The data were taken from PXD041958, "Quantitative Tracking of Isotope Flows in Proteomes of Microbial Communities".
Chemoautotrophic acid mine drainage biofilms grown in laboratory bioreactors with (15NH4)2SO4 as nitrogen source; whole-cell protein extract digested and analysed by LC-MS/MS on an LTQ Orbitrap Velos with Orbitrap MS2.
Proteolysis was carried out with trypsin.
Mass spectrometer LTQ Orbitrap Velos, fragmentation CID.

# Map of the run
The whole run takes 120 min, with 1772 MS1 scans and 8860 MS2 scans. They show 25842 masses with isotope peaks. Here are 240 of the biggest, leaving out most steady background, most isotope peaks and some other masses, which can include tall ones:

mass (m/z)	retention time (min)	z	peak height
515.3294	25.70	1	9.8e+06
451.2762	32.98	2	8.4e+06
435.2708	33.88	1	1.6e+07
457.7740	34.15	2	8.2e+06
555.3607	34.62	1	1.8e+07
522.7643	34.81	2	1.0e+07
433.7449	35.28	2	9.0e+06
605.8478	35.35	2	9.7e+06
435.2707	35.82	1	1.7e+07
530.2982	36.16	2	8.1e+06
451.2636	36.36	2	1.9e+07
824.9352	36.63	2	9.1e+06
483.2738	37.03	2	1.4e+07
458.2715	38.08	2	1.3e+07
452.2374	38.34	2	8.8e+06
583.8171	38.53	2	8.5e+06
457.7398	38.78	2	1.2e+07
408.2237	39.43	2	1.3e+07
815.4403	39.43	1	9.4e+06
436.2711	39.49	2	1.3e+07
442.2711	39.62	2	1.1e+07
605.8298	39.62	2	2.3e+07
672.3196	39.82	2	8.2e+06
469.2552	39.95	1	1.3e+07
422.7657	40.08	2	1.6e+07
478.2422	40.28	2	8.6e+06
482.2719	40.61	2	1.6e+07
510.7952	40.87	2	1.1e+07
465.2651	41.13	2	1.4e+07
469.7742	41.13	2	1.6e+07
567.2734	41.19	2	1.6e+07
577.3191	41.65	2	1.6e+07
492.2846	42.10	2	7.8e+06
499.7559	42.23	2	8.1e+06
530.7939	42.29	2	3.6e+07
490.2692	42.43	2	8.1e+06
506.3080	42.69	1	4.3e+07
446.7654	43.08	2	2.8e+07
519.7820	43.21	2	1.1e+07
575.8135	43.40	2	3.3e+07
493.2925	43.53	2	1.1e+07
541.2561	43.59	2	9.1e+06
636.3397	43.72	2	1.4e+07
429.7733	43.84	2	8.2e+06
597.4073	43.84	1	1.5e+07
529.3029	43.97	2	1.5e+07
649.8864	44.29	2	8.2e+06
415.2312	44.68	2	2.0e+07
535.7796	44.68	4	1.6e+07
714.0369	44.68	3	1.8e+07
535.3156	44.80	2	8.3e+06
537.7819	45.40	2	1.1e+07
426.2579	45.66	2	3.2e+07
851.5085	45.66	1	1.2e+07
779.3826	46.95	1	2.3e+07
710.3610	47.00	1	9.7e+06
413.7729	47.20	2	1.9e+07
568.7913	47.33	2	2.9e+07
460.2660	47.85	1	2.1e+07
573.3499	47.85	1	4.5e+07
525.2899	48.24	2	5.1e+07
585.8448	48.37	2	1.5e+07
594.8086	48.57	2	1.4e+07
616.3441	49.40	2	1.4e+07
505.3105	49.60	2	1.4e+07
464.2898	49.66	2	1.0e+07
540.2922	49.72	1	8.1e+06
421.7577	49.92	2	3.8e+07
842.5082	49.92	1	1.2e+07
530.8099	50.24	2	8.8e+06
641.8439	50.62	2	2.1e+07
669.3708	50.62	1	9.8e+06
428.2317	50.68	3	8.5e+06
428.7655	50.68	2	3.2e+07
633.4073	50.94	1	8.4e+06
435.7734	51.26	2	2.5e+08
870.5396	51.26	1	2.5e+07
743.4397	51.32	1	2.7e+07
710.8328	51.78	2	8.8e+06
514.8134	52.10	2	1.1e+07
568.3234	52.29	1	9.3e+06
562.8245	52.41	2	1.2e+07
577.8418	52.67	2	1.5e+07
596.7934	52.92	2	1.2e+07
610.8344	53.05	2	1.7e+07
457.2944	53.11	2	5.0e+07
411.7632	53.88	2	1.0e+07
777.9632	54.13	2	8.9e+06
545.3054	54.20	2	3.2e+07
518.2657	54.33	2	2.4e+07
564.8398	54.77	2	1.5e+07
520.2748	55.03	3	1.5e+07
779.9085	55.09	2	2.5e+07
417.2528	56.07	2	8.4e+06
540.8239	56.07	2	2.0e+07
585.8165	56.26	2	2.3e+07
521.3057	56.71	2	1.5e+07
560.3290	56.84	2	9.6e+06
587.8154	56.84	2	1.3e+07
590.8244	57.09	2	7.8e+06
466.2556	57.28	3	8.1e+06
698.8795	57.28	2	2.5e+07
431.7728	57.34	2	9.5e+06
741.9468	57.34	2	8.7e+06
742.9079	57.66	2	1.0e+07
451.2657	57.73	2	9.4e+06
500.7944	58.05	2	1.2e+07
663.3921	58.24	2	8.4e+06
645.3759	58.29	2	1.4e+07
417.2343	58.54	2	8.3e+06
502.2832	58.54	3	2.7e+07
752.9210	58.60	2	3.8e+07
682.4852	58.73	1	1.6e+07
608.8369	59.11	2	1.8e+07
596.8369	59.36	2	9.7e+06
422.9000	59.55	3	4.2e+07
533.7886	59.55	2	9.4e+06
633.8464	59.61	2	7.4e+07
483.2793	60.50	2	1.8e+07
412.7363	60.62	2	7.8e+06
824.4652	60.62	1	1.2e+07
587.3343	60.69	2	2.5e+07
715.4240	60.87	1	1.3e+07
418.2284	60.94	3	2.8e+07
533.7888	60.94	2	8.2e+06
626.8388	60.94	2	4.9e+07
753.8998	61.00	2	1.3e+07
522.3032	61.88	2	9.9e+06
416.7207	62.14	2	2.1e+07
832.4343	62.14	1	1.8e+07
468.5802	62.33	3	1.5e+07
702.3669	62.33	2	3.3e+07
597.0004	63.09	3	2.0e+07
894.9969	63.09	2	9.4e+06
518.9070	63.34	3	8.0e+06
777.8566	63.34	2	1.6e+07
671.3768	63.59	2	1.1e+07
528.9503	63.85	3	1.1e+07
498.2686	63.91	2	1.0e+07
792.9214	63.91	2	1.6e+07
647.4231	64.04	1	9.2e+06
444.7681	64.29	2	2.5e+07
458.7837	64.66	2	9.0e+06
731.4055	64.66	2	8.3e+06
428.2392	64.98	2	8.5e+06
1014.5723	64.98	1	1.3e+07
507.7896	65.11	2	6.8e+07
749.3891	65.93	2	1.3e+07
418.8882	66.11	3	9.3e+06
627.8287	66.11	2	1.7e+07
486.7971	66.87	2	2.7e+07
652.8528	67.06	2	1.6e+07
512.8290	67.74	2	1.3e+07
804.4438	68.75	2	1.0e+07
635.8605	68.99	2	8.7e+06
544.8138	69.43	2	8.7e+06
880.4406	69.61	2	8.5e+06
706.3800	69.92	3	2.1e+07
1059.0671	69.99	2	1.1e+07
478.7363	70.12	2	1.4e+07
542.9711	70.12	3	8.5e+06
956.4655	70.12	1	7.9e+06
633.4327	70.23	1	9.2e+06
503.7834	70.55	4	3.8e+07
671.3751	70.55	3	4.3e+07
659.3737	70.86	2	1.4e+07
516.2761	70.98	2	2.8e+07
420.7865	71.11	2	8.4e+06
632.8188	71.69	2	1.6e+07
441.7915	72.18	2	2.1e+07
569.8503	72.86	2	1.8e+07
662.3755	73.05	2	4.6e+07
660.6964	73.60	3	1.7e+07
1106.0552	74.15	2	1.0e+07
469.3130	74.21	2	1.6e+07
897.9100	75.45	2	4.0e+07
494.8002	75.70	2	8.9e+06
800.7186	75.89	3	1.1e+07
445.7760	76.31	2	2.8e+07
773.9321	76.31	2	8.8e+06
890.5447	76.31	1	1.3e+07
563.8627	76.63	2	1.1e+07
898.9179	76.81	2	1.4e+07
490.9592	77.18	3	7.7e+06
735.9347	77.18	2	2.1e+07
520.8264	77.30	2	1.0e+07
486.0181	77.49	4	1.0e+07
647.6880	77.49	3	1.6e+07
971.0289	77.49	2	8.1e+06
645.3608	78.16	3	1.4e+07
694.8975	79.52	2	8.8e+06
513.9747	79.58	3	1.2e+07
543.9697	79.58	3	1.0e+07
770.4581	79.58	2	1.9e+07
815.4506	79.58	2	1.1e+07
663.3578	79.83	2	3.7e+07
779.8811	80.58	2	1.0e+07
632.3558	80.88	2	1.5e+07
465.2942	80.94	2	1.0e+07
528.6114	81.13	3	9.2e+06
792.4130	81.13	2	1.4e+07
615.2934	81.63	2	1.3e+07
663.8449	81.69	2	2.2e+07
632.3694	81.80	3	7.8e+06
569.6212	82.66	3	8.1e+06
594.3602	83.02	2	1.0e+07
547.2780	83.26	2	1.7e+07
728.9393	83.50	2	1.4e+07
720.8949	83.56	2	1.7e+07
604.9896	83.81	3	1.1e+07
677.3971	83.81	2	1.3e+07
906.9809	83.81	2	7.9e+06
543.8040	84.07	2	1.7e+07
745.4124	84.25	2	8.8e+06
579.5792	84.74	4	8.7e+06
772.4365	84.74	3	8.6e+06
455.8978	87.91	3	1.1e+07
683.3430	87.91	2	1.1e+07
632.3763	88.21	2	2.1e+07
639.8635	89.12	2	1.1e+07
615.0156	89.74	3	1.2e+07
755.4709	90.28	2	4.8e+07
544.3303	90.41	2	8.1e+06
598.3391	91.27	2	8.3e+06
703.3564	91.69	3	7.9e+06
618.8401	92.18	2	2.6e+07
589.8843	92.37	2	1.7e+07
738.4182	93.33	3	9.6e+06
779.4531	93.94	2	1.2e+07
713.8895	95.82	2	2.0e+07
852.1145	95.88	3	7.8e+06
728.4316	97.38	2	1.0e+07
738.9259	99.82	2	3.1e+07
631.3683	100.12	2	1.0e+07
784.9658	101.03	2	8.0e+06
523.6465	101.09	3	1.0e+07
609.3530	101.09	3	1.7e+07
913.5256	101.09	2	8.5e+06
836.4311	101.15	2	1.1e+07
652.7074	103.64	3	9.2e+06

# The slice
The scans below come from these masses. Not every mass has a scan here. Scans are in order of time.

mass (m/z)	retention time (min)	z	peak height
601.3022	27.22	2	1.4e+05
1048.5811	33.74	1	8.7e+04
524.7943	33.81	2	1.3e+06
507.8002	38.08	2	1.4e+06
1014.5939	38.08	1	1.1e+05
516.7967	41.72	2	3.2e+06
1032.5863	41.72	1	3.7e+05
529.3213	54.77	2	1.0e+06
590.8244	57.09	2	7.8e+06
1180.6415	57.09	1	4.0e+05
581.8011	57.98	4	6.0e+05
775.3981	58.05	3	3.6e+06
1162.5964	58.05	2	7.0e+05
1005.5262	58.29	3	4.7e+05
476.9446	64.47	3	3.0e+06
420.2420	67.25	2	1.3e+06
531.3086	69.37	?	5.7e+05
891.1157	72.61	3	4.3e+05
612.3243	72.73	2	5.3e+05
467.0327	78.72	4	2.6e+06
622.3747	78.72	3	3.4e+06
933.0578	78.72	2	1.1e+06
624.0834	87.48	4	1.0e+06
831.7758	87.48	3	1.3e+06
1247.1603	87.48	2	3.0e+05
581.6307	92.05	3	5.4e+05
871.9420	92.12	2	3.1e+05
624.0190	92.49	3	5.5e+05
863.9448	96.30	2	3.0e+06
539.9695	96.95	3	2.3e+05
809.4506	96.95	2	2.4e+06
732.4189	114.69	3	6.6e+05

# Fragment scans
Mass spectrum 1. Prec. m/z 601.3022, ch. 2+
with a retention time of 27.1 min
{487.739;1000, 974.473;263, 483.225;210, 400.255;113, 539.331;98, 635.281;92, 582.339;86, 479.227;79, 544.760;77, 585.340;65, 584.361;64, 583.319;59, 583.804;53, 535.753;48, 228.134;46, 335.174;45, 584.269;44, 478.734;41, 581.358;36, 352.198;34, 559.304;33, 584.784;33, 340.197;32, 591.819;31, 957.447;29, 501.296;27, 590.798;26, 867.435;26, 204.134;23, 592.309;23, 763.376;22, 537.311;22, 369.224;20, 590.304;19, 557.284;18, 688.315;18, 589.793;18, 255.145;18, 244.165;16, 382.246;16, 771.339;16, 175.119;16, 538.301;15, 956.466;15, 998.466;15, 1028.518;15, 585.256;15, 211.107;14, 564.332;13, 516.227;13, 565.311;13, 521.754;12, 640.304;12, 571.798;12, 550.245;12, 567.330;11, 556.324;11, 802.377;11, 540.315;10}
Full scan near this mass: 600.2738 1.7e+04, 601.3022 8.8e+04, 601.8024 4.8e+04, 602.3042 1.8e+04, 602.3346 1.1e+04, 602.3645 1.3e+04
Peak annotations:
ion	m/z
y2 +GK	204.134
y3 +M	335.174
y6 +GNE	635.281
y7 +K	763.376
y9 +PN	974.473
y9^2+	487.739
y10^2+ +N	544.760
b2 +LN	228.134
b5 +PNK	567.330
b8 +GNE	867.435
b9 +M	998.466
y9-H2O	956.466
y9-NH3	957.447
y9-H2O^2+	478.734
y9-NH3^2+	479.227
y10-H2O^2+	535.753
b2-NH3	211.107
a5	539.331
internal PNK	340.197
internal PNKGNE	640.304
Peptide matches:
  LNPNKGNEMGK [99%]

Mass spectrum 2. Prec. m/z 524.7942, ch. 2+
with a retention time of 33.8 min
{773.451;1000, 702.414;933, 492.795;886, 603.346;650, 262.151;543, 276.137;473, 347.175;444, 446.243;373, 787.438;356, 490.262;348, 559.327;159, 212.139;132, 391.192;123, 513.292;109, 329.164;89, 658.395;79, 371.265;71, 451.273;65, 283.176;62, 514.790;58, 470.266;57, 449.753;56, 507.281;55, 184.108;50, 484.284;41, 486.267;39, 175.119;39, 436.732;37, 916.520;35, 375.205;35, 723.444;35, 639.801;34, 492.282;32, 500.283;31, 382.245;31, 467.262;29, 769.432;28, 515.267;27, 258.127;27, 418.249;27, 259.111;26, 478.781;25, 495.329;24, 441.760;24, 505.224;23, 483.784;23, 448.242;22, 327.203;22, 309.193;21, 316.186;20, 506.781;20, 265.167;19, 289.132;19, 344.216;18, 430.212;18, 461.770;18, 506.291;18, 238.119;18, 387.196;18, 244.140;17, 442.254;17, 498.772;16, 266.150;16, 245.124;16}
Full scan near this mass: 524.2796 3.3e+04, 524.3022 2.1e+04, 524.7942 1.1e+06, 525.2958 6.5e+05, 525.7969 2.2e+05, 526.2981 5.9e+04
Peak annotations:
ion	m/z
y1 +R	175.119
y2 +S	262.151
y3 +E	391.192
y4 +V	490.262
y5 +I	603.346
y6 +V	702.414
y7 +A	773.451
y8^2+ +K	451.273
b2 +M[Oxidation]K	276.137
b3 +A	347.175
b4 +V	446.243
b5 +I	559.327
b6 +V	658.395
b7 +E	787.438
y2-H2O	244.140
y2-NH3	245.124
b2-CH4SO	212.139
b2-H2O	258.127
b2-NH3	259.111
b3-CH4SO	283.176
b3-H2O	329.164
b4-CH4SO	382.245
b5-CH4SO	495.329
b7-CH4SO	723.444
b7-H2O	769.432
a4	418.249
p-CH4SO^2+	492.795
Peptide matches:
  M[Oxidation]KAVIVESR [99%]

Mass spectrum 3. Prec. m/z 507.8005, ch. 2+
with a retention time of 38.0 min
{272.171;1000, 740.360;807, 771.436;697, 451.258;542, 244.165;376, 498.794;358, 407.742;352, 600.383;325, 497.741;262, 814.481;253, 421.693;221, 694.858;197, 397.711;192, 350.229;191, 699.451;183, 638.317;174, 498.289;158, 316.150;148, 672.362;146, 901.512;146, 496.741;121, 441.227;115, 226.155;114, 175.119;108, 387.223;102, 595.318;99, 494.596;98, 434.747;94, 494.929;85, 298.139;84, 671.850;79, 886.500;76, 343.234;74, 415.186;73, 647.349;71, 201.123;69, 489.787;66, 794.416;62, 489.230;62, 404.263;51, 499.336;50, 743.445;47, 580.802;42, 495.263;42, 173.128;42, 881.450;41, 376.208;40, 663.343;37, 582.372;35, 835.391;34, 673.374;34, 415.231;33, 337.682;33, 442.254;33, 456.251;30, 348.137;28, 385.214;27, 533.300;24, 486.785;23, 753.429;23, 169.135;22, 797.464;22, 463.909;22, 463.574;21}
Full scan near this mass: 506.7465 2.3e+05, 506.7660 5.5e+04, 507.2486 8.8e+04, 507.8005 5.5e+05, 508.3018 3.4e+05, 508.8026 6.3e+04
Peak annotations:
ion	m/z
y2 +PK	244.165
y3 +V	343.234
y4 +R	499.336
y5 +T	600.383
y6 +V	699.451
y6^2+	350.229
y7 +D	814.481
y7^2+	407.742
y8 +S	901.512
y8^2+	451.258
b2 +IS	201.123
b3 +D	316.150
b6 +VTR	672.362
b7 +V	771.436
b8^2+ +P	434.747
y2-H2O	226.155
y5-H2O	582.372
y8-H2O^2+	442.254
b3-H2O	298.139
b7-H2O	753.429
a2	173.128
a7	743.445
p-H2O^2+	498.794
Peptide matches:
  ISDVTRVPK [99%]

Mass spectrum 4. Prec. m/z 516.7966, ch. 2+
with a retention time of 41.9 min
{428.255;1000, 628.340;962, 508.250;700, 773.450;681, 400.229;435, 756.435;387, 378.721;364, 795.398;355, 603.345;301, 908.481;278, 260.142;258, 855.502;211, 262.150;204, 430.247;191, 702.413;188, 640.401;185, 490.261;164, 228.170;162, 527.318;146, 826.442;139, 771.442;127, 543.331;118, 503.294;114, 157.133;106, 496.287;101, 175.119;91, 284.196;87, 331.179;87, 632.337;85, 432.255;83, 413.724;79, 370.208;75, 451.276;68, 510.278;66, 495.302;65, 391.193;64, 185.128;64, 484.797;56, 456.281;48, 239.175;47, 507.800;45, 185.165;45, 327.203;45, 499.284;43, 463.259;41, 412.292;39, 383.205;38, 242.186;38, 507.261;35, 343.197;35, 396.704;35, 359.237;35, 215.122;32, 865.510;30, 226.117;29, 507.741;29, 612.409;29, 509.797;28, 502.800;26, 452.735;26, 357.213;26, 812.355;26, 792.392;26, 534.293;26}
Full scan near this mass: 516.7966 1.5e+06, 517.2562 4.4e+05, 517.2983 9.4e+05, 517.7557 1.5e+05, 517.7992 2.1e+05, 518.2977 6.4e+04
Against scan 2, the neutral mass is about 16.00 Da lighter. Recurring here: scan 2's y1, y2, y3, y4, y5, y6, y7 and y8^2+. Moved by the same mass: that scan's b2 to 260.142, b3 to 331.179, b4 to 430.247, b5 to 543.331, b7 to 771.442.
Peak annotations:
ion	m/z
y1 +R	175.119
y2 +S	262.150
y3 +E	391.193
y4 +V	490.261
y5 +I	603.345
y6 +V	702.413
y7 +A	773.450
y8^2+ +K	451.276
b2 +MK	260.142
b3 +A	331.179
b4 +V	430.247
b5 +I	543.331
b7 +VE	771.442
y6-NH3^2+	343.197
internal AVI	284.196
internal KAVI	412.292
Peptide matches:
  MKAVIVESR [99%]

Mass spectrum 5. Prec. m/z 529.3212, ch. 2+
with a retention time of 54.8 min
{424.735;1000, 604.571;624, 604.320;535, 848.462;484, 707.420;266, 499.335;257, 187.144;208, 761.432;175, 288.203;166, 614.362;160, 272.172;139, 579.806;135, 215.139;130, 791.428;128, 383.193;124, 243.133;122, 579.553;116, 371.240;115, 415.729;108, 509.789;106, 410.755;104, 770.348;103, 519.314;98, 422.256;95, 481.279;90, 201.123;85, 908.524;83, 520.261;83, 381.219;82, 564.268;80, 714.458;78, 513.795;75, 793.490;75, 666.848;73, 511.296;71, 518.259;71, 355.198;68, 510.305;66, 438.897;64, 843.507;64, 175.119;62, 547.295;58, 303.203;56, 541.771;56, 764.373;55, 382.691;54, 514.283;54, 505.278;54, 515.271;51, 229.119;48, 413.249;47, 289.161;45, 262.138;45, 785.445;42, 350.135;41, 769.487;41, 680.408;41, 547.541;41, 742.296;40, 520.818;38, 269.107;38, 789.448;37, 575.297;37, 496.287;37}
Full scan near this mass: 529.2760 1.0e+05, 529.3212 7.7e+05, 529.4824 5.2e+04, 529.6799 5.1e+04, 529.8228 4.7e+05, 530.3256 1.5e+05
Peak annotations:
ion	m/z
y1 +R	175.119
y2 +L	288.203
y6	714.458
y7 +E	843.507
y7^2+	422.256
b2 +TL	215.139
b5 +EGL	514.283
y7-H2O^2+	413.249
b4-H2O	383.193
a2	187.144
Peptide matches:
  TLEGLKQLR [50%]
  another sequence or form [50%]

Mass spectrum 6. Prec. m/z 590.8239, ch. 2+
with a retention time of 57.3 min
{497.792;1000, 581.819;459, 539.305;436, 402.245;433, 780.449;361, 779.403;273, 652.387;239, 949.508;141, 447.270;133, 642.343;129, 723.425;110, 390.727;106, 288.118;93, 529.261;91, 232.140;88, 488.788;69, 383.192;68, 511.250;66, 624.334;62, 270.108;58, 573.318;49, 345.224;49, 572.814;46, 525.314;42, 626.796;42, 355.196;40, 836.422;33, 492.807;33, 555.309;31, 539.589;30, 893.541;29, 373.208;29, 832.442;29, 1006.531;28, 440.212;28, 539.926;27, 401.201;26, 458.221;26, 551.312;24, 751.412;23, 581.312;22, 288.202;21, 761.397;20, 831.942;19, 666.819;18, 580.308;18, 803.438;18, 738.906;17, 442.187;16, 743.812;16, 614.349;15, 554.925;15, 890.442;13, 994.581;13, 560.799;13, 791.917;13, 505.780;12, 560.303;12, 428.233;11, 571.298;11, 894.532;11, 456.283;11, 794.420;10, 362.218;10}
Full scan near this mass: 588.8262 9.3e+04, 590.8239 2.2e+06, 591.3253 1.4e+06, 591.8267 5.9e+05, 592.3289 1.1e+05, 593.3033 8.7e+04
Peak annotations:
ion	m/z
y2 +GR	232.140
y3 +I	345.224
y4 +G	402.245
y5 +H	539.305
y6 +L	652.387
y7 +A	723.425
y7^2+	362.218
y8 +G	780.449
y8^2+	390.727
y9^2+ +L	447.270
y10 +T	994.581
y10^2+	497.792
y11^2+ +N[Deamidated]	555.309
b3 +AN[Deamidated]T	288.118
b4 +L	401.201
b5 +G	458.221
b6 +A	529.261
b7 +L	642.343
b8 +H	779.403
b9 +G	836.422
b10 +I	949.508
b11 +G	1006.531
y10-H2O^2+	488.788
b3-H2O	270.108
b4-H2O	383.192
b5-H2O	440.212
b6-H2O	511.250
b7-H2O	624.334
b8-H2O	761.397
a4	373.208
a7	614.349
a8	751.412
p-H2O^2+	581.819
Peptide matches:
  AN[Deamidated]TLGALHGIGR [99%]

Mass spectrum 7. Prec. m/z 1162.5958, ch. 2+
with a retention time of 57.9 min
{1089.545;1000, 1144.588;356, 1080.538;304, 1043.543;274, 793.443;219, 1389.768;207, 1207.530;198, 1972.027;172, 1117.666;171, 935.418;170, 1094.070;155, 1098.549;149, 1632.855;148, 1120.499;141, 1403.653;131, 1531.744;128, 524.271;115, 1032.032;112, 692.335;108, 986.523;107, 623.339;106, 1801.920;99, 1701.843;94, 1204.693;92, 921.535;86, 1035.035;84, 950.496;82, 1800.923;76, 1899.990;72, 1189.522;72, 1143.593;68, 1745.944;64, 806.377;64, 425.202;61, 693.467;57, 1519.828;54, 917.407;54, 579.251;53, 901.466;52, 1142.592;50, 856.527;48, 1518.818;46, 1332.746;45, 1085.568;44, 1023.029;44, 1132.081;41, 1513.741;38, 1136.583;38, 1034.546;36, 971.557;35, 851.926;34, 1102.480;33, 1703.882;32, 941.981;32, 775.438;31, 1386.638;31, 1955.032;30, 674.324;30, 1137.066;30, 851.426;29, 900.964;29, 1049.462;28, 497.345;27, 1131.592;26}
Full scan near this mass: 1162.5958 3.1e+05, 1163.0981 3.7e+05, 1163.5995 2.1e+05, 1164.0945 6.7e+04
Peak annotations:
ion	m/z
y3 +YDK	425.202
y4 +V	524.271
y5 +V	623.339
y7 +GI	793.443
y8 +K	921.535
y10 +PV	1117.666
y11 +S	1204.693
y13 +GA	1332.746
y14 +G	1389.768
y15 +E	1518.818
y16 +N	1632.855
y17 +I	1745.944
y19 +PE	1972.027
y19^2+	986.523
y20^2+ +N	1043.543
y21^2+ +T	1094.070
b5	579.251
b6 +I	692.335
b7 +N	806.377
b8 +E	935.418
b10 +GG	1049.462
b11 +A	1120.499
b12 +S	1207.530
b14 +PV	1403.653
b15 +K	1531.744
b17 +GI	1701.843
b17^2+	851.426
b18 +V	1800.923
b18^2+	900.964
b19 +V	1899.990
b19^2+	950.496
b20^2+ +Y	1032.032
b21^2+ +D	1089.545
y7-H2O	775.438
y20-H2O^2+	1034.546
y20-NH3^2+	1035.035
b6-H2O	674.324
b8-H2O	917.407
b11-H2O	1102.480
b12-H2O	1189.522
b14-NH3	1386.638
b15-H2O	1513.741
b19-NH3^2+	941.981
b20-H2O^2+	1023.029
b21-H2O^2+	1080.538
b17^2+ 13C	851.926
b18^2+ 13C	901.466
y15 13C	1519.828
b18 13C	1801.920
Peptide matches:
  HTNPEINEGGASPVKGIVVYDK [99%]

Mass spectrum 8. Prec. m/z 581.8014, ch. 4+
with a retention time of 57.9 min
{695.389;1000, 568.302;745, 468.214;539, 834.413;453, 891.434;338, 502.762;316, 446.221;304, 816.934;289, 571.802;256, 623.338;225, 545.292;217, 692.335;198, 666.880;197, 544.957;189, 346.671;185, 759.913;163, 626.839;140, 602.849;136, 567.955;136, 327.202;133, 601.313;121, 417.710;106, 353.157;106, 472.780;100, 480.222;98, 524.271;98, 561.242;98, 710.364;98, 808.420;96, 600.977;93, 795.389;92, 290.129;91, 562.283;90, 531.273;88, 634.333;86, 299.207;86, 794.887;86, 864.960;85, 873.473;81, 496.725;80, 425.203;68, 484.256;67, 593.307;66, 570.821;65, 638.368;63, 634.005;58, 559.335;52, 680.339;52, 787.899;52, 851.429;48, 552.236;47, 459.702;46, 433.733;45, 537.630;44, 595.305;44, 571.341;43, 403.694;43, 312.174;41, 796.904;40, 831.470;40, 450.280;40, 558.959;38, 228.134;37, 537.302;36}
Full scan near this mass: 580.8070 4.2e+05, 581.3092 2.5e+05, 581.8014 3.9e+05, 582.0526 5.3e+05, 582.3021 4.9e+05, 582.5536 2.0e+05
Same neutral mass as scan 7, at another charge and at about the same time. Shared peaks include that scan's b6, b17^2+, y3, y4 and y5.
Peak annotations:
ion	m/z
y3 +YDK	425.203
y4 +V	524.271
y5 +V	623.338
y5^2+	312.174
y10^2+	559.335
y11^2+ +S	602.849
y12^2+ +A	638.368
y13^2+ +G	666.880
y14^2+ +G	695.389
y15^2+ +E	759.913
y16^2+ +N	816.934
y16^3+	544.957
y17^2+ +I	873.473
b3 +HTN	353.157
b5^2+ +PE	290.129
b6 +I	692.335
b6^2+	346.671
b7^2+ +N	403.694
b8^2+ +E	468.214
b9^2+ +G	496.725
b16^2+	794.887
b17^2+ +I	851.429
b17^3+	567.955
b18^3+ +V	600.977
b19^3+ +V	634.005
y16-NH3^2+	808.420
y17-NH3^2+	864.960
b5-H2O	561.242
b8-NH3^2+	459.702
b11-NH3^2+	552.236
internal IN	228.134
internal KGI	299.207
y16^3+ 13C	545.292
b18^3+ 13C	601.313
b19^3+ 13C	634.333
b16^2+ 13C	795.389
Peptide matches:
  HTNPEINEGGASPVKGIVVYDK [99%]

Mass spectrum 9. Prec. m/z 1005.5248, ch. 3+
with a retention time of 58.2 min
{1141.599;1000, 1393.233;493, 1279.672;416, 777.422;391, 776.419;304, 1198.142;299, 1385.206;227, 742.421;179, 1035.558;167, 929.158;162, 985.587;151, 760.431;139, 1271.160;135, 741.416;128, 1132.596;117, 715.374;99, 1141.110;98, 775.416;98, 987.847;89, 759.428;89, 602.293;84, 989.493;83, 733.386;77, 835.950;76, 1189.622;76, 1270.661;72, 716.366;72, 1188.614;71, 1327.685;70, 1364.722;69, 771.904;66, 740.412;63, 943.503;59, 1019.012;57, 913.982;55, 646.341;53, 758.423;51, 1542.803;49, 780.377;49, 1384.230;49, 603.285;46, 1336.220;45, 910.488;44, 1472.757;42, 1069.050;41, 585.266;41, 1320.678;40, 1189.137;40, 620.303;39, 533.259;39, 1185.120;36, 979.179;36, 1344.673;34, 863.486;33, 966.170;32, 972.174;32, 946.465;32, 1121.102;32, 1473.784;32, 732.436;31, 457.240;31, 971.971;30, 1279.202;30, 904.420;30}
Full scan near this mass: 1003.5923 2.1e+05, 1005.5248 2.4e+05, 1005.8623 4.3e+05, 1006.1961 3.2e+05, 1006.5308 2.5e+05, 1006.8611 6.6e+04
Peak annotations: none
Peptide matches: no reliable match

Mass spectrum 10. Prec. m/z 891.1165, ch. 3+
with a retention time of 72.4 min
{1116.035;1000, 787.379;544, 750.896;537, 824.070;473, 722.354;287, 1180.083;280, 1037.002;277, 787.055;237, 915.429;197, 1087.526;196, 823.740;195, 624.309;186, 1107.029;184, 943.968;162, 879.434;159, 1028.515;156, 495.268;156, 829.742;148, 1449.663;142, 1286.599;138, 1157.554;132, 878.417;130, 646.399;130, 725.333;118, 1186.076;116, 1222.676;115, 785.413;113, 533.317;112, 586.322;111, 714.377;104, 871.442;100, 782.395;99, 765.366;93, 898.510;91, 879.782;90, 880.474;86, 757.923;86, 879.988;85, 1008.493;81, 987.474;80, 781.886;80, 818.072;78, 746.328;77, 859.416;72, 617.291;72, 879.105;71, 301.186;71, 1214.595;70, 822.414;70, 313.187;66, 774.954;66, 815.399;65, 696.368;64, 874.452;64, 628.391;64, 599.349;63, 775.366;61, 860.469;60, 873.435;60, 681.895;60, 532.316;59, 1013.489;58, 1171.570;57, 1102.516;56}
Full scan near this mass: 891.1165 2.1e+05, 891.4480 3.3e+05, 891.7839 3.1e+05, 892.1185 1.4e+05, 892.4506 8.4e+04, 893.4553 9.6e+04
Peak annotations:
ion	m/z
y3 +GPK	301.186
y5 +GH	495.268
y6 +E	624.309
y7 +Y	787.379
y8 +Q	915.429
y9 +L	1028.515
y10 +E	1157.554
y11 +E	1286.599
y12 +Y	1449.663
y12^2+	725.333
y17^2+	943.968
y18^2+ +E	1008.493
y19^2+ +G	1037.002
y20^2+ +T	1087.526
y21^2+ +G	1116.035
y22^2+ +K	1180.083
y22^3+	787.055
y23^3+ +Q	829.742
b3 +AIQ	313.187
b6 +KGT	599.349
b8 +GE	785.413
b9 +I	898.510
b13	1222.676
b16^2+ +YEE	822.414
b22^2+	1186.076
b23^2+ +G	1214.595
y16-H2O^2+	878.417
y21-H2O^2+	1107.029
y22-NH3^2+	1171.570
internal PGAVYE	617.291
Peptide matches:
  AIQKGTGEIPGAVYEELQYEGHGPK [99%]

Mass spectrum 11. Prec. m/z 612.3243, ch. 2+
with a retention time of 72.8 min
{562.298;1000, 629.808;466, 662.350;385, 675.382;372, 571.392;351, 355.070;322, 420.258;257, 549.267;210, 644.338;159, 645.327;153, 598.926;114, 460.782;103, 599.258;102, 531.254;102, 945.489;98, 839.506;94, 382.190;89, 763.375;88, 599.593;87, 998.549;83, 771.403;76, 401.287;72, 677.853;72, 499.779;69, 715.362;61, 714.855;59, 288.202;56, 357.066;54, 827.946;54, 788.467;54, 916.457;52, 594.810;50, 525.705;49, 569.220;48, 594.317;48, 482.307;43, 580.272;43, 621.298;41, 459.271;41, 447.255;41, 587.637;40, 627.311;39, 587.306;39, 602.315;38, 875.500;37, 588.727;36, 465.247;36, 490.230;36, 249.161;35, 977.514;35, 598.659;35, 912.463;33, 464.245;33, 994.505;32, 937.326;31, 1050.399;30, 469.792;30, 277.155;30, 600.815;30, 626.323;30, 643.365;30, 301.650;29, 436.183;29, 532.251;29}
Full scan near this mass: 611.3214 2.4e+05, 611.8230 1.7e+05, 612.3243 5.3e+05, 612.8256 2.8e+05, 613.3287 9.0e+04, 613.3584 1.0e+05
Peak annotations:
ion	m/z
y4	465.247
y5 +P	562.298
y6 +I	675.382
y7 +L	788.467
y8 +S	875.500
b4	436.183
b5 +L	549.267
b6 +I	662.350
b5-H2O	531.254
b6-H2O	644.338
b6-NH3	645.327
Peptide matches:
  FSNSLIPFNGK [99%]

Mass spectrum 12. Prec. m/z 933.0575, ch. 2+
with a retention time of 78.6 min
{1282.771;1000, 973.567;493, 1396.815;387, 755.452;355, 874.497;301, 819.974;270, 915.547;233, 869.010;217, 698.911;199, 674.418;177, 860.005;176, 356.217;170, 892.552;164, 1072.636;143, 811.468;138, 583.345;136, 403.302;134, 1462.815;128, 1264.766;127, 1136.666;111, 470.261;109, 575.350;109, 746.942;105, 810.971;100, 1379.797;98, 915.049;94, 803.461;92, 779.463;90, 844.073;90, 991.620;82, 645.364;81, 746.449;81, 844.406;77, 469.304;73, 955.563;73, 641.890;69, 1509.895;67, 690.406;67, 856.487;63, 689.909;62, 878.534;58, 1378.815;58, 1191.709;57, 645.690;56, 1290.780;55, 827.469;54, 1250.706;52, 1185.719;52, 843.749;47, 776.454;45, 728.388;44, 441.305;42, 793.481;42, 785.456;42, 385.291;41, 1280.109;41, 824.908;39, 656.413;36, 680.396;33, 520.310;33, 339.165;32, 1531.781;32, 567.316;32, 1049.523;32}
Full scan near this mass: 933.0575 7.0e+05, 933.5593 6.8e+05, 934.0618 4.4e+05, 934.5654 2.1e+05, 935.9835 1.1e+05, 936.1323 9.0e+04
Peak annotations:
ion	m/z
y3 +KKK	403.302
y5 +GD	575.350
y6 +V	674.418
y7 +Q[Deamidated]	803.461
y8 +A	874.497
y9 +V	973.567
y10 +V	1072.636
y11 +L	1185.719
y12 +P	1282.771
y12^2+	641.890
y13 +N	1396.815
y13^2+	698.911
y14 +I	1509.895
y14^2+	755.452
y15^2+ +E	819.974
b3 +LLE	356.217
b4 +I	469.304
b5 +N	583.345
b6 +P	680.396
b7 +L	793.481
b8 +V	892.552
b9 +V	991.620
b14	1462.815
b16^2+ +KK	860.005
y3-H2O	385.291
y6-H2O	656.413
y7-H2O	785.456
y8-H2O	856.487
y9-H2O	955.563
y12-H2O	1264.766
y13-H2O	1378.815
y13-NH3	1379.797
y13-H2O^2+	689.909
y14-H2O^2+	746.449
y14-NH3^2+	746.942
y15-H2O^2+	810.971
y15-NH3^2+	811.468
b7-NH3	776.454
a4	441.305
internal LEIN	470.261
y13-H2O^2+ 13C	690.406
Peptide matches:
  LLEINPLVVAQ[Deamidated]VGDKKK [99%]

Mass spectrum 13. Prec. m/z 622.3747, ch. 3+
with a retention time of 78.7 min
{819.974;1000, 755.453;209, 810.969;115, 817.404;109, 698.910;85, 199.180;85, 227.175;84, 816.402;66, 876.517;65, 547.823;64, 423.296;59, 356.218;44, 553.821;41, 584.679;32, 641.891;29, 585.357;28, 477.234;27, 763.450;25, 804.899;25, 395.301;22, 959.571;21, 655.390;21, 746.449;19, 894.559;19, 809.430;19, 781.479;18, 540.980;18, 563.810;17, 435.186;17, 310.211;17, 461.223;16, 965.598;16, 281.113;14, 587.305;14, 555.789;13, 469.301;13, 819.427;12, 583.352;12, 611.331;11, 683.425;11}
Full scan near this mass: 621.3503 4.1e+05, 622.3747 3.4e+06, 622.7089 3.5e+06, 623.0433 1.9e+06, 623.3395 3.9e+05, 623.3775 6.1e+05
The same neutral mass as scan 12, at another charge and at about the same time. The peaks in common include that scan's b3, b4, y12^2+, y13^2+, y14^2+ and y15^2+.
Peak annotations:
ion	m/z
y12^2+	641.891
y13^2+ +N	698.910
y14^2+ +I	755.453
y15^2+ +E	819.974
y16^2+ +L	876.517
y16^3+	584.679
b2 +LL	227.175
b3 +E	356.218
b4 +I	469.301
y14-H2O^2+	746.449
y15-H2O^2+	810.969
a2	199.180
internal PLV	310.211
Peptide matches:
  LLEINPLVVAQ[Deamidated]VGDKKK [50%]
  another sequence or form [50%]

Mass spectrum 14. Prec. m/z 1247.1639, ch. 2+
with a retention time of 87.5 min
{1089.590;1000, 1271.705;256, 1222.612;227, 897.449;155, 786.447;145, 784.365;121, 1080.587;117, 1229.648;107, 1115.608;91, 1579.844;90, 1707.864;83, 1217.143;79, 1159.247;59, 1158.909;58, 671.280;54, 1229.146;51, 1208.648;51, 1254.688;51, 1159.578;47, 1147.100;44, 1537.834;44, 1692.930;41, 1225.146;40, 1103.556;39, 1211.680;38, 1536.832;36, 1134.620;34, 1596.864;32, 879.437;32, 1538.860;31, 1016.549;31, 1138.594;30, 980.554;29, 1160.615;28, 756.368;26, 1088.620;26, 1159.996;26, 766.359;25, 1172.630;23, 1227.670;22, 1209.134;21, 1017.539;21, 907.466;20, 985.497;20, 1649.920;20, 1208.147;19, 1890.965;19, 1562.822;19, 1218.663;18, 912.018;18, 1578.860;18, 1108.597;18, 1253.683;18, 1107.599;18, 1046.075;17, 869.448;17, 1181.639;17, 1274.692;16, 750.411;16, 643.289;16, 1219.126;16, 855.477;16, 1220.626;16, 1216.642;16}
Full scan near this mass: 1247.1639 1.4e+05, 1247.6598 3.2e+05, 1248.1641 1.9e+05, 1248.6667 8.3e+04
Peak annotations:
ion	m/z
y7	786.447
y9 +TE	1016.549
y10 +V	1115.608
y11 +R	1271.705
y13^2+ +LD	750.411
y14 +P	1596.864
y15^2+ +L	855.477
y16^2+ +I	912.018
y17^2+ +H	980.554
y18^2+ +M	1046.075
y19^2+ +S	1089.590
y20^2+ +D	1147.100
b6	671.280
b7 +I	784.365
b8 +L	897.449
b10 +PL	1107.599
b11 +D	1222.612
b15	1707.864
b20^2+	1103.556
y11-H2O	1253.683
y11-NH3	1254.688
y14-NH3	1579.844
y15-NH3	1692.930
y19-H2O^2+	1080.587
y20-NH3^2+	1138.594
b7-H2O	766.359
b8-H2O	879.437
a6	643.289
a7	756.368
a8	869.448
b10 13C	1108.597
Peptide matches:
  SLDSMHILPLDRVTELNAAEIR [99%]

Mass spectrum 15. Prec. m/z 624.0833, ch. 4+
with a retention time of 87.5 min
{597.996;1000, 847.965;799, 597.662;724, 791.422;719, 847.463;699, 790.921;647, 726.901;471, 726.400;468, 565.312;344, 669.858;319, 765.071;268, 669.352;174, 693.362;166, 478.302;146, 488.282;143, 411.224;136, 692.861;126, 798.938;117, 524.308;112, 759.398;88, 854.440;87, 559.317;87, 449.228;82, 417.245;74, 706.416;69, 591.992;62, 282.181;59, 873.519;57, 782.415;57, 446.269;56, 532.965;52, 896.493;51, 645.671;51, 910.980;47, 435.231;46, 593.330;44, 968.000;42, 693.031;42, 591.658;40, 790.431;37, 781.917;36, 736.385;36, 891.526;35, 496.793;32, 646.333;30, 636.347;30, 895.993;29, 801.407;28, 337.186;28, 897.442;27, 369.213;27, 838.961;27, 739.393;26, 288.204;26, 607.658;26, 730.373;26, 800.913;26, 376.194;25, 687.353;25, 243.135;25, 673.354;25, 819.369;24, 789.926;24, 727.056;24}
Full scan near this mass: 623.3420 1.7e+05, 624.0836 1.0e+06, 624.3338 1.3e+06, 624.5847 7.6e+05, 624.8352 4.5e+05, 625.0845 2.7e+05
Peak annotations:
ion	m/z
y2 +IR	288.204
y3 +E	417.245
y4 +A	488.282
y5 +A	559.317
y6 +N	673.354
y6^2+	337.186
y11^2+	636.347
y14^2+ +PLD	798.938
y14^3+	532.965
y20^3+	765.071
b8	897.442
b8^2+	449.228
b13^2+	739.393
b14^2+ +T	789.926
b15^2+ +E	854.440
b16^2+ +L	910.980
b16^3+	607.658
b17^2+ +N	968.000
b17^3+	645.671
b18^3+ +A	669.352
b19^3+ +A	693.031
y14-NH3^2+	790.431
Peptide matches:
  SLDSMHILPLDRVTELNAAEIR [99%]

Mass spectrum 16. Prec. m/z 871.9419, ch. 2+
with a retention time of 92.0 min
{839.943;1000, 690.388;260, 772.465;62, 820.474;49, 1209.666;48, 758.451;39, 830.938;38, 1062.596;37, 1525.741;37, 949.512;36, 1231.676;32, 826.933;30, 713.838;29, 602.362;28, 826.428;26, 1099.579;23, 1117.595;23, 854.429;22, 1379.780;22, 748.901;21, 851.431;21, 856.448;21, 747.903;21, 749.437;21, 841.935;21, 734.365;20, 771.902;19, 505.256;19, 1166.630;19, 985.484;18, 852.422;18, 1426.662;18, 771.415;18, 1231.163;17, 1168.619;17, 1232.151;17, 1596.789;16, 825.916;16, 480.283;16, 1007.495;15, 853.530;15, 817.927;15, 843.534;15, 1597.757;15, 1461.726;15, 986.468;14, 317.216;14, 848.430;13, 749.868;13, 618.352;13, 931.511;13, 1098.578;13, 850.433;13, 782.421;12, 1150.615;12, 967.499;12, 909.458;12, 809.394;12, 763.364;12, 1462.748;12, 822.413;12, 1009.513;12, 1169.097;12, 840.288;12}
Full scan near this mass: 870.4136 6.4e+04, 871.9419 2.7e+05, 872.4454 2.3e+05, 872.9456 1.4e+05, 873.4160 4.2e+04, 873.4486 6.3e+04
Peak annotations:
ion	m/z
y3 +VAK	317.216
y5 +RE	602.362
y6 +F	749.437
y7 +A	820.474
y8 +E	949.512
y9 +L	1062.596
y10 +F	1209.666
y12 +GL	1379.780
y12^2+	690.388
y13^2+ +D	747.903
b12	1426.662
b12^2+	713.838
b13 +V	1525.741
b13^2+	763.364
b14 +A	1596.789
y8-H2O	931.511
p-CH4SO^2+	839.943
Peptide matches:
  M[Oxidation]TDGLFLEAFREVAK [99%]

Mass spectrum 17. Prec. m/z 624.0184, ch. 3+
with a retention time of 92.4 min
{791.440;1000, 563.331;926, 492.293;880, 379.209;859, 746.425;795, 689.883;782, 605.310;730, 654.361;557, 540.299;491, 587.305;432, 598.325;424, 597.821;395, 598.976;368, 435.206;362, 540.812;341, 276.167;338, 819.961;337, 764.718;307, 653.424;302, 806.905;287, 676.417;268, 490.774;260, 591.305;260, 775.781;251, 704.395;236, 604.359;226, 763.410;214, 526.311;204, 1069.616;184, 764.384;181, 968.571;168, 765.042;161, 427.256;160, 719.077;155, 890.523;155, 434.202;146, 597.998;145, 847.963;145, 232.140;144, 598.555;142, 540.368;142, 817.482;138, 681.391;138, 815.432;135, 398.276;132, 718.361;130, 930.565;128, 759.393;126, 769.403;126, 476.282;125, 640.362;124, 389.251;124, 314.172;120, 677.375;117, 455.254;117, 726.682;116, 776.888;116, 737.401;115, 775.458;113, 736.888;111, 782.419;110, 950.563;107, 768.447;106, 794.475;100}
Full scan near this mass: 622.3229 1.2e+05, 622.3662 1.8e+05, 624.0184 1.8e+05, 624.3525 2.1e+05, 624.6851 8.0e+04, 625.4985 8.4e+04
Peak annotations:
ion	m/z
y2 +GR	232.140
y3 +F	379.209
y4 +L	492.293
y5 +A	563.331
y6 +I	676.417
y7 +D	791.440
y14^2+	736.888
b4	398.276
b7 +PEG	681.391
b8 +I	794.475
b9^2+ +D	455.254
b10^2+ +A	490.774
b12^2+ +VD	597.821
b13^2+ +I	654.361
b14^2+ +A	689.883
b15^2+ +L	746.425
b16^2+ +F	819.961
b12^2+ 13C	598.325
Peptide matches:
  IGKVPEGIDAVDIALFGR [99%]

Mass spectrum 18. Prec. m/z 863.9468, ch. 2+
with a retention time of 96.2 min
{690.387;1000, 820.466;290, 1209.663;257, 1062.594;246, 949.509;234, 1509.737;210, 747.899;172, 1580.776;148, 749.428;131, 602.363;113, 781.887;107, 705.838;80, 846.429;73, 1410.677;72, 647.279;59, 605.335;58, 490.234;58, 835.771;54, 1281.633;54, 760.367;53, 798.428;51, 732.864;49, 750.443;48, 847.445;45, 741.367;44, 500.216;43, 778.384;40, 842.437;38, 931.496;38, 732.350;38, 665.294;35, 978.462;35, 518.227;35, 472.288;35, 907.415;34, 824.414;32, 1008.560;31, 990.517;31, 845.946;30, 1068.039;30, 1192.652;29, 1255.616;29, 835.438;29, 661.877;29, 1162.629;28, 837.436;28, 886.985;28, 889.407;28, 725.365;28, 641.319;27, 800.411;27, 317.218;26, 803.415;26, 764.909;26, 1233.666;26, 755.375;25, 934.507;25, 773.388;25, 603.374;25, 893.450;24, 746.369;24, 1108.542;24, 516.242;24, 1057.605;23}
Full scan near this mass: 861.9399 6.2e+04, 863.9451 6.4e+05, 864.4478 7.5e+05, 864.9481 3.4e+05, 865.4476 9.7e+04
Against scan 16, this peptide measures about 15.99 Da lighter. Shared peaks include scan 16's y5, y6, y7, y8, y9, y10, y12^2+ and y13^2+. Shifted by that mass, divided by the ion's charge: scan 16's b12 to 1410.677, b12^2+ to 705.838, b13 to 1509.737, b13^2+ to 755.375, b14 to 1580.776.
Peak annotations:
ion	m/z
y3 +VAK	317.218
y5 +RE	602.363
y6 +F	749.428
y7 +A	820.466
y8 +E	949.509
y9 +L	1062.594
y10 +F	1209.663
y10^2+	605.335
y11^2+ +L	661.877
y12^2+ +G	690.387
y13^2+ +D	747.899
y14^2+ +T	798.428
b5	518.227
b6 +F	665.294
b7 +L	778.384
b8 +E	907.415
b9 +A	978.462
b11 +FR	1281.633
b11^2+	641.319
b12 +E	1410.677
b12^2+	705.838
b13 +V	1509.737
b13^2+	755.375
b14 +A	1580.776
y8-H2O	931.496
b5-H2O	500.216
b6-H2O	647.279
b7-H2O	760.367
b8-H2O	889.407
b13-H2O^2+	746.369
b14-H2O^2+	781.887
a5	490.234
Peptide matches:
  MTDGLFLEAFREVAK [99%]

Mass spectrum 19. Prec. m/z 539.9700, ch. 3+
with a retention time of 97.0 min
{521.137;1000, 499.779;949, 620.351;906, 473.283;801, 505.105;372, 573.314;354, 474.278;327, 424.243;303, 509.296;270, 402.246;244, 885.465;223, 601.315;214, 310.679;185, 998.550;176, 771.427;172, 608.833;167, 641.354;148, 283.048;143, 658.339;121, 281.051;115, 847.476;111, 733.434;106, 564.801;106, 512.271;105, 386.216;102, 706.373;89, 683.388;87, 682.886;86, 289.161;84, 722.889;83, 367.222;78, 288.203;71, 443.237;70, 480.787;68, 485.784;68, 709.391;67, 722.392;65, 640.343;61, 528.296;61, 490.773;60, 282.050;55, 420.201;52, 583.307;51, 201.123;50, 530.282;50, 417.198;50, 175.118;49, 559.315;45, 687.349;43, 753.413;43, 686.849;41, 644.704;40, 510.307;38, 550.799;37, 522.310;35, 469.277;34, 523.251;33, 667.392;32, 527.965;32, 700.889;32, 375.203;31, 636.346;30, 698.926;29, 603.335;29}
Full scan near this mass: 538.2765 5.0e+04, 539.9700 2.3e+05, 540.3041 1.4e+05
Peak annotations:
ion	m/z
y1 +R	175.118
y2 +I	288.203
y3 +N	402.246
y4 +A	473.283
y5 +F	620.351
y5^2+	310.679
y6 +L	733.434
y6^2+	367.222
y7 +N	847.476
y7^2+	424.243
y8^2+ +I	480.787
y9^2+ +G	509.296
y13^2+	709.391
b2 +LS	201.123
b4 +DT	417.198
b5 +L	530.282
b6 +A	601.315
b7 +G	658.339
b8 +I	771.427
b9 +N	885.465
b10 +L	998.550
b5-H2O	512.271
b6-H2O	583.307
b8-H2O	753.413
internal NLF	375.203
Peptide matches:
  LSDTLAGINLFANIR [99%]

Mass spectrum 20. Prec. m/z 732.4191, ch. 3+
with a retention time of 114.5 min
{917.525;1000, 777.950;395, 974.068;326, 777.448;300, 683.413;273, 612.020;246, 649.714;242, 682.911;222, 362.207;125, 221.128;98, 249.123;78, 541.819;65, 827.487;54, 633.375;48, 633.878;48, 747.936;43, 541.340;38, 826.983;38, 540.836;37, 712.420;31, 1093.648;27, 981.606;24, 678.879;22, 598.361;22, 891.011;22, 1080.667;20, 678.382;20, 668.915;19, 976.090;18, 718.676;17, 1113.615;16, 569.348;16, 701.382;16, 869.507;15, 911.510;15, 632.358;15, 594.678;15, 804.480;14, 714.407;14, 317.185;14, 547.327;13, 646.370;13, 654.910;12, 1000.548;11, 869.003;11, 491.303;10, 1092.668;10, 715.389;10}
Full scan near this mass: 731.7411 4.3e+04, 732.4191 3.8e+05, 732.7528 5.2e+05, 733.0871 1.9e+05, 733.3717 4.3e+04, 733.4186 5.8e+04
Peak annotations: none
Peptide matches: no reliable match

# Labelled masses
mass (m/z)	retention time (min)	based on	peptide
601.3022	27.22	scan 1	LNPNKGNEMGK
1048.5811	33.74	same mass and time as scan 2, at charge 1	M[Oxidation]KAVIVESR
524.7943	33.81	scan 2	M[Oxidation]KAVIVESR
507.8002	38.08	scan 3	ISDVTRVPK
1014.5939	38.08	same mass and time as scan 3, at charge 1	ISDVTRVPK
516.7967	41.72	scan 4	MKAVIVESR
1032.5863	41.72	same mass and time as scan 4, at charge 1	MKAVIVESR
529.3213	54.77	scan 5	TLEGLKQLR (uncertain)
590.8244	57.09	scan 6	AN[Deamidated]TLGALHGIGR
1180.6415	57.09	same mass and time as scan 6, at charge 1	AN[Deamidated]TLGALHGIGR
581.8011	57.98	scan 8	HTNPEINEGGASPVKGIVVYDK
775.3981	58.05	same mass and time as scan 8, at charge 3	HTNPEINEGGASPVKGIVVYDK
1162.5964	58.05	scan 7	HTNPEINEGGASPVKGIVVYDK
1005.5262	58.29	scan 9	unknown
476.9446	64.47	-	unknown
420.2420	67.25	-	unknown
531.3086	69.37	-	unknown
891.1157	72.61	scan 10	AIQKGTGEIPGAVYEELQYEGHGPK
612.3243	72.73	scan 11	FSNSLIPFNGK
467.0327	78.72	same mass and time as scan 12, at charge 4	LLEINPLVVAQ[Deamidated]VGDKKK
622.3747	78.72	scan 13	LLEINPLVVAQ[Deamidated]VGDKKK (uncertain)
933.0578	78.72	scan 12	LLEINPLVVAQ[Deamidated]VGDKKK
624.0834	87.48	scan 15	SLDSMHILPLDRVTELNAAEIR
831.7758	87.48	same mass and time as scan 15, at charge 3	SLDSMHILPLDRVTELNAAEIR
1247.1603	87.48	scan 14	SLDSMHILPLDRVTELNAAEIR
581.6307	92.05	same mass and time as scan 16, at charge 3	M[Oxidation]TDGLFLEAFREVAK
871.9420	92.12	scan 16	M[Oxidation]TDGLFLEAFREVAK
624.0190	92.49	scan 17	IGKVPEGIDAVDIALFGR
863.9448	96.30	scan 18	MTDGLFLEAFREVAK
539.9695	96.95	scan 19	LSDTLAGINLFANIR
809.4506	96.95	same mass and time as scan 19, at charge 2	LSDTLAGINLFANIR
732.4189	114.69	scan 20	unknown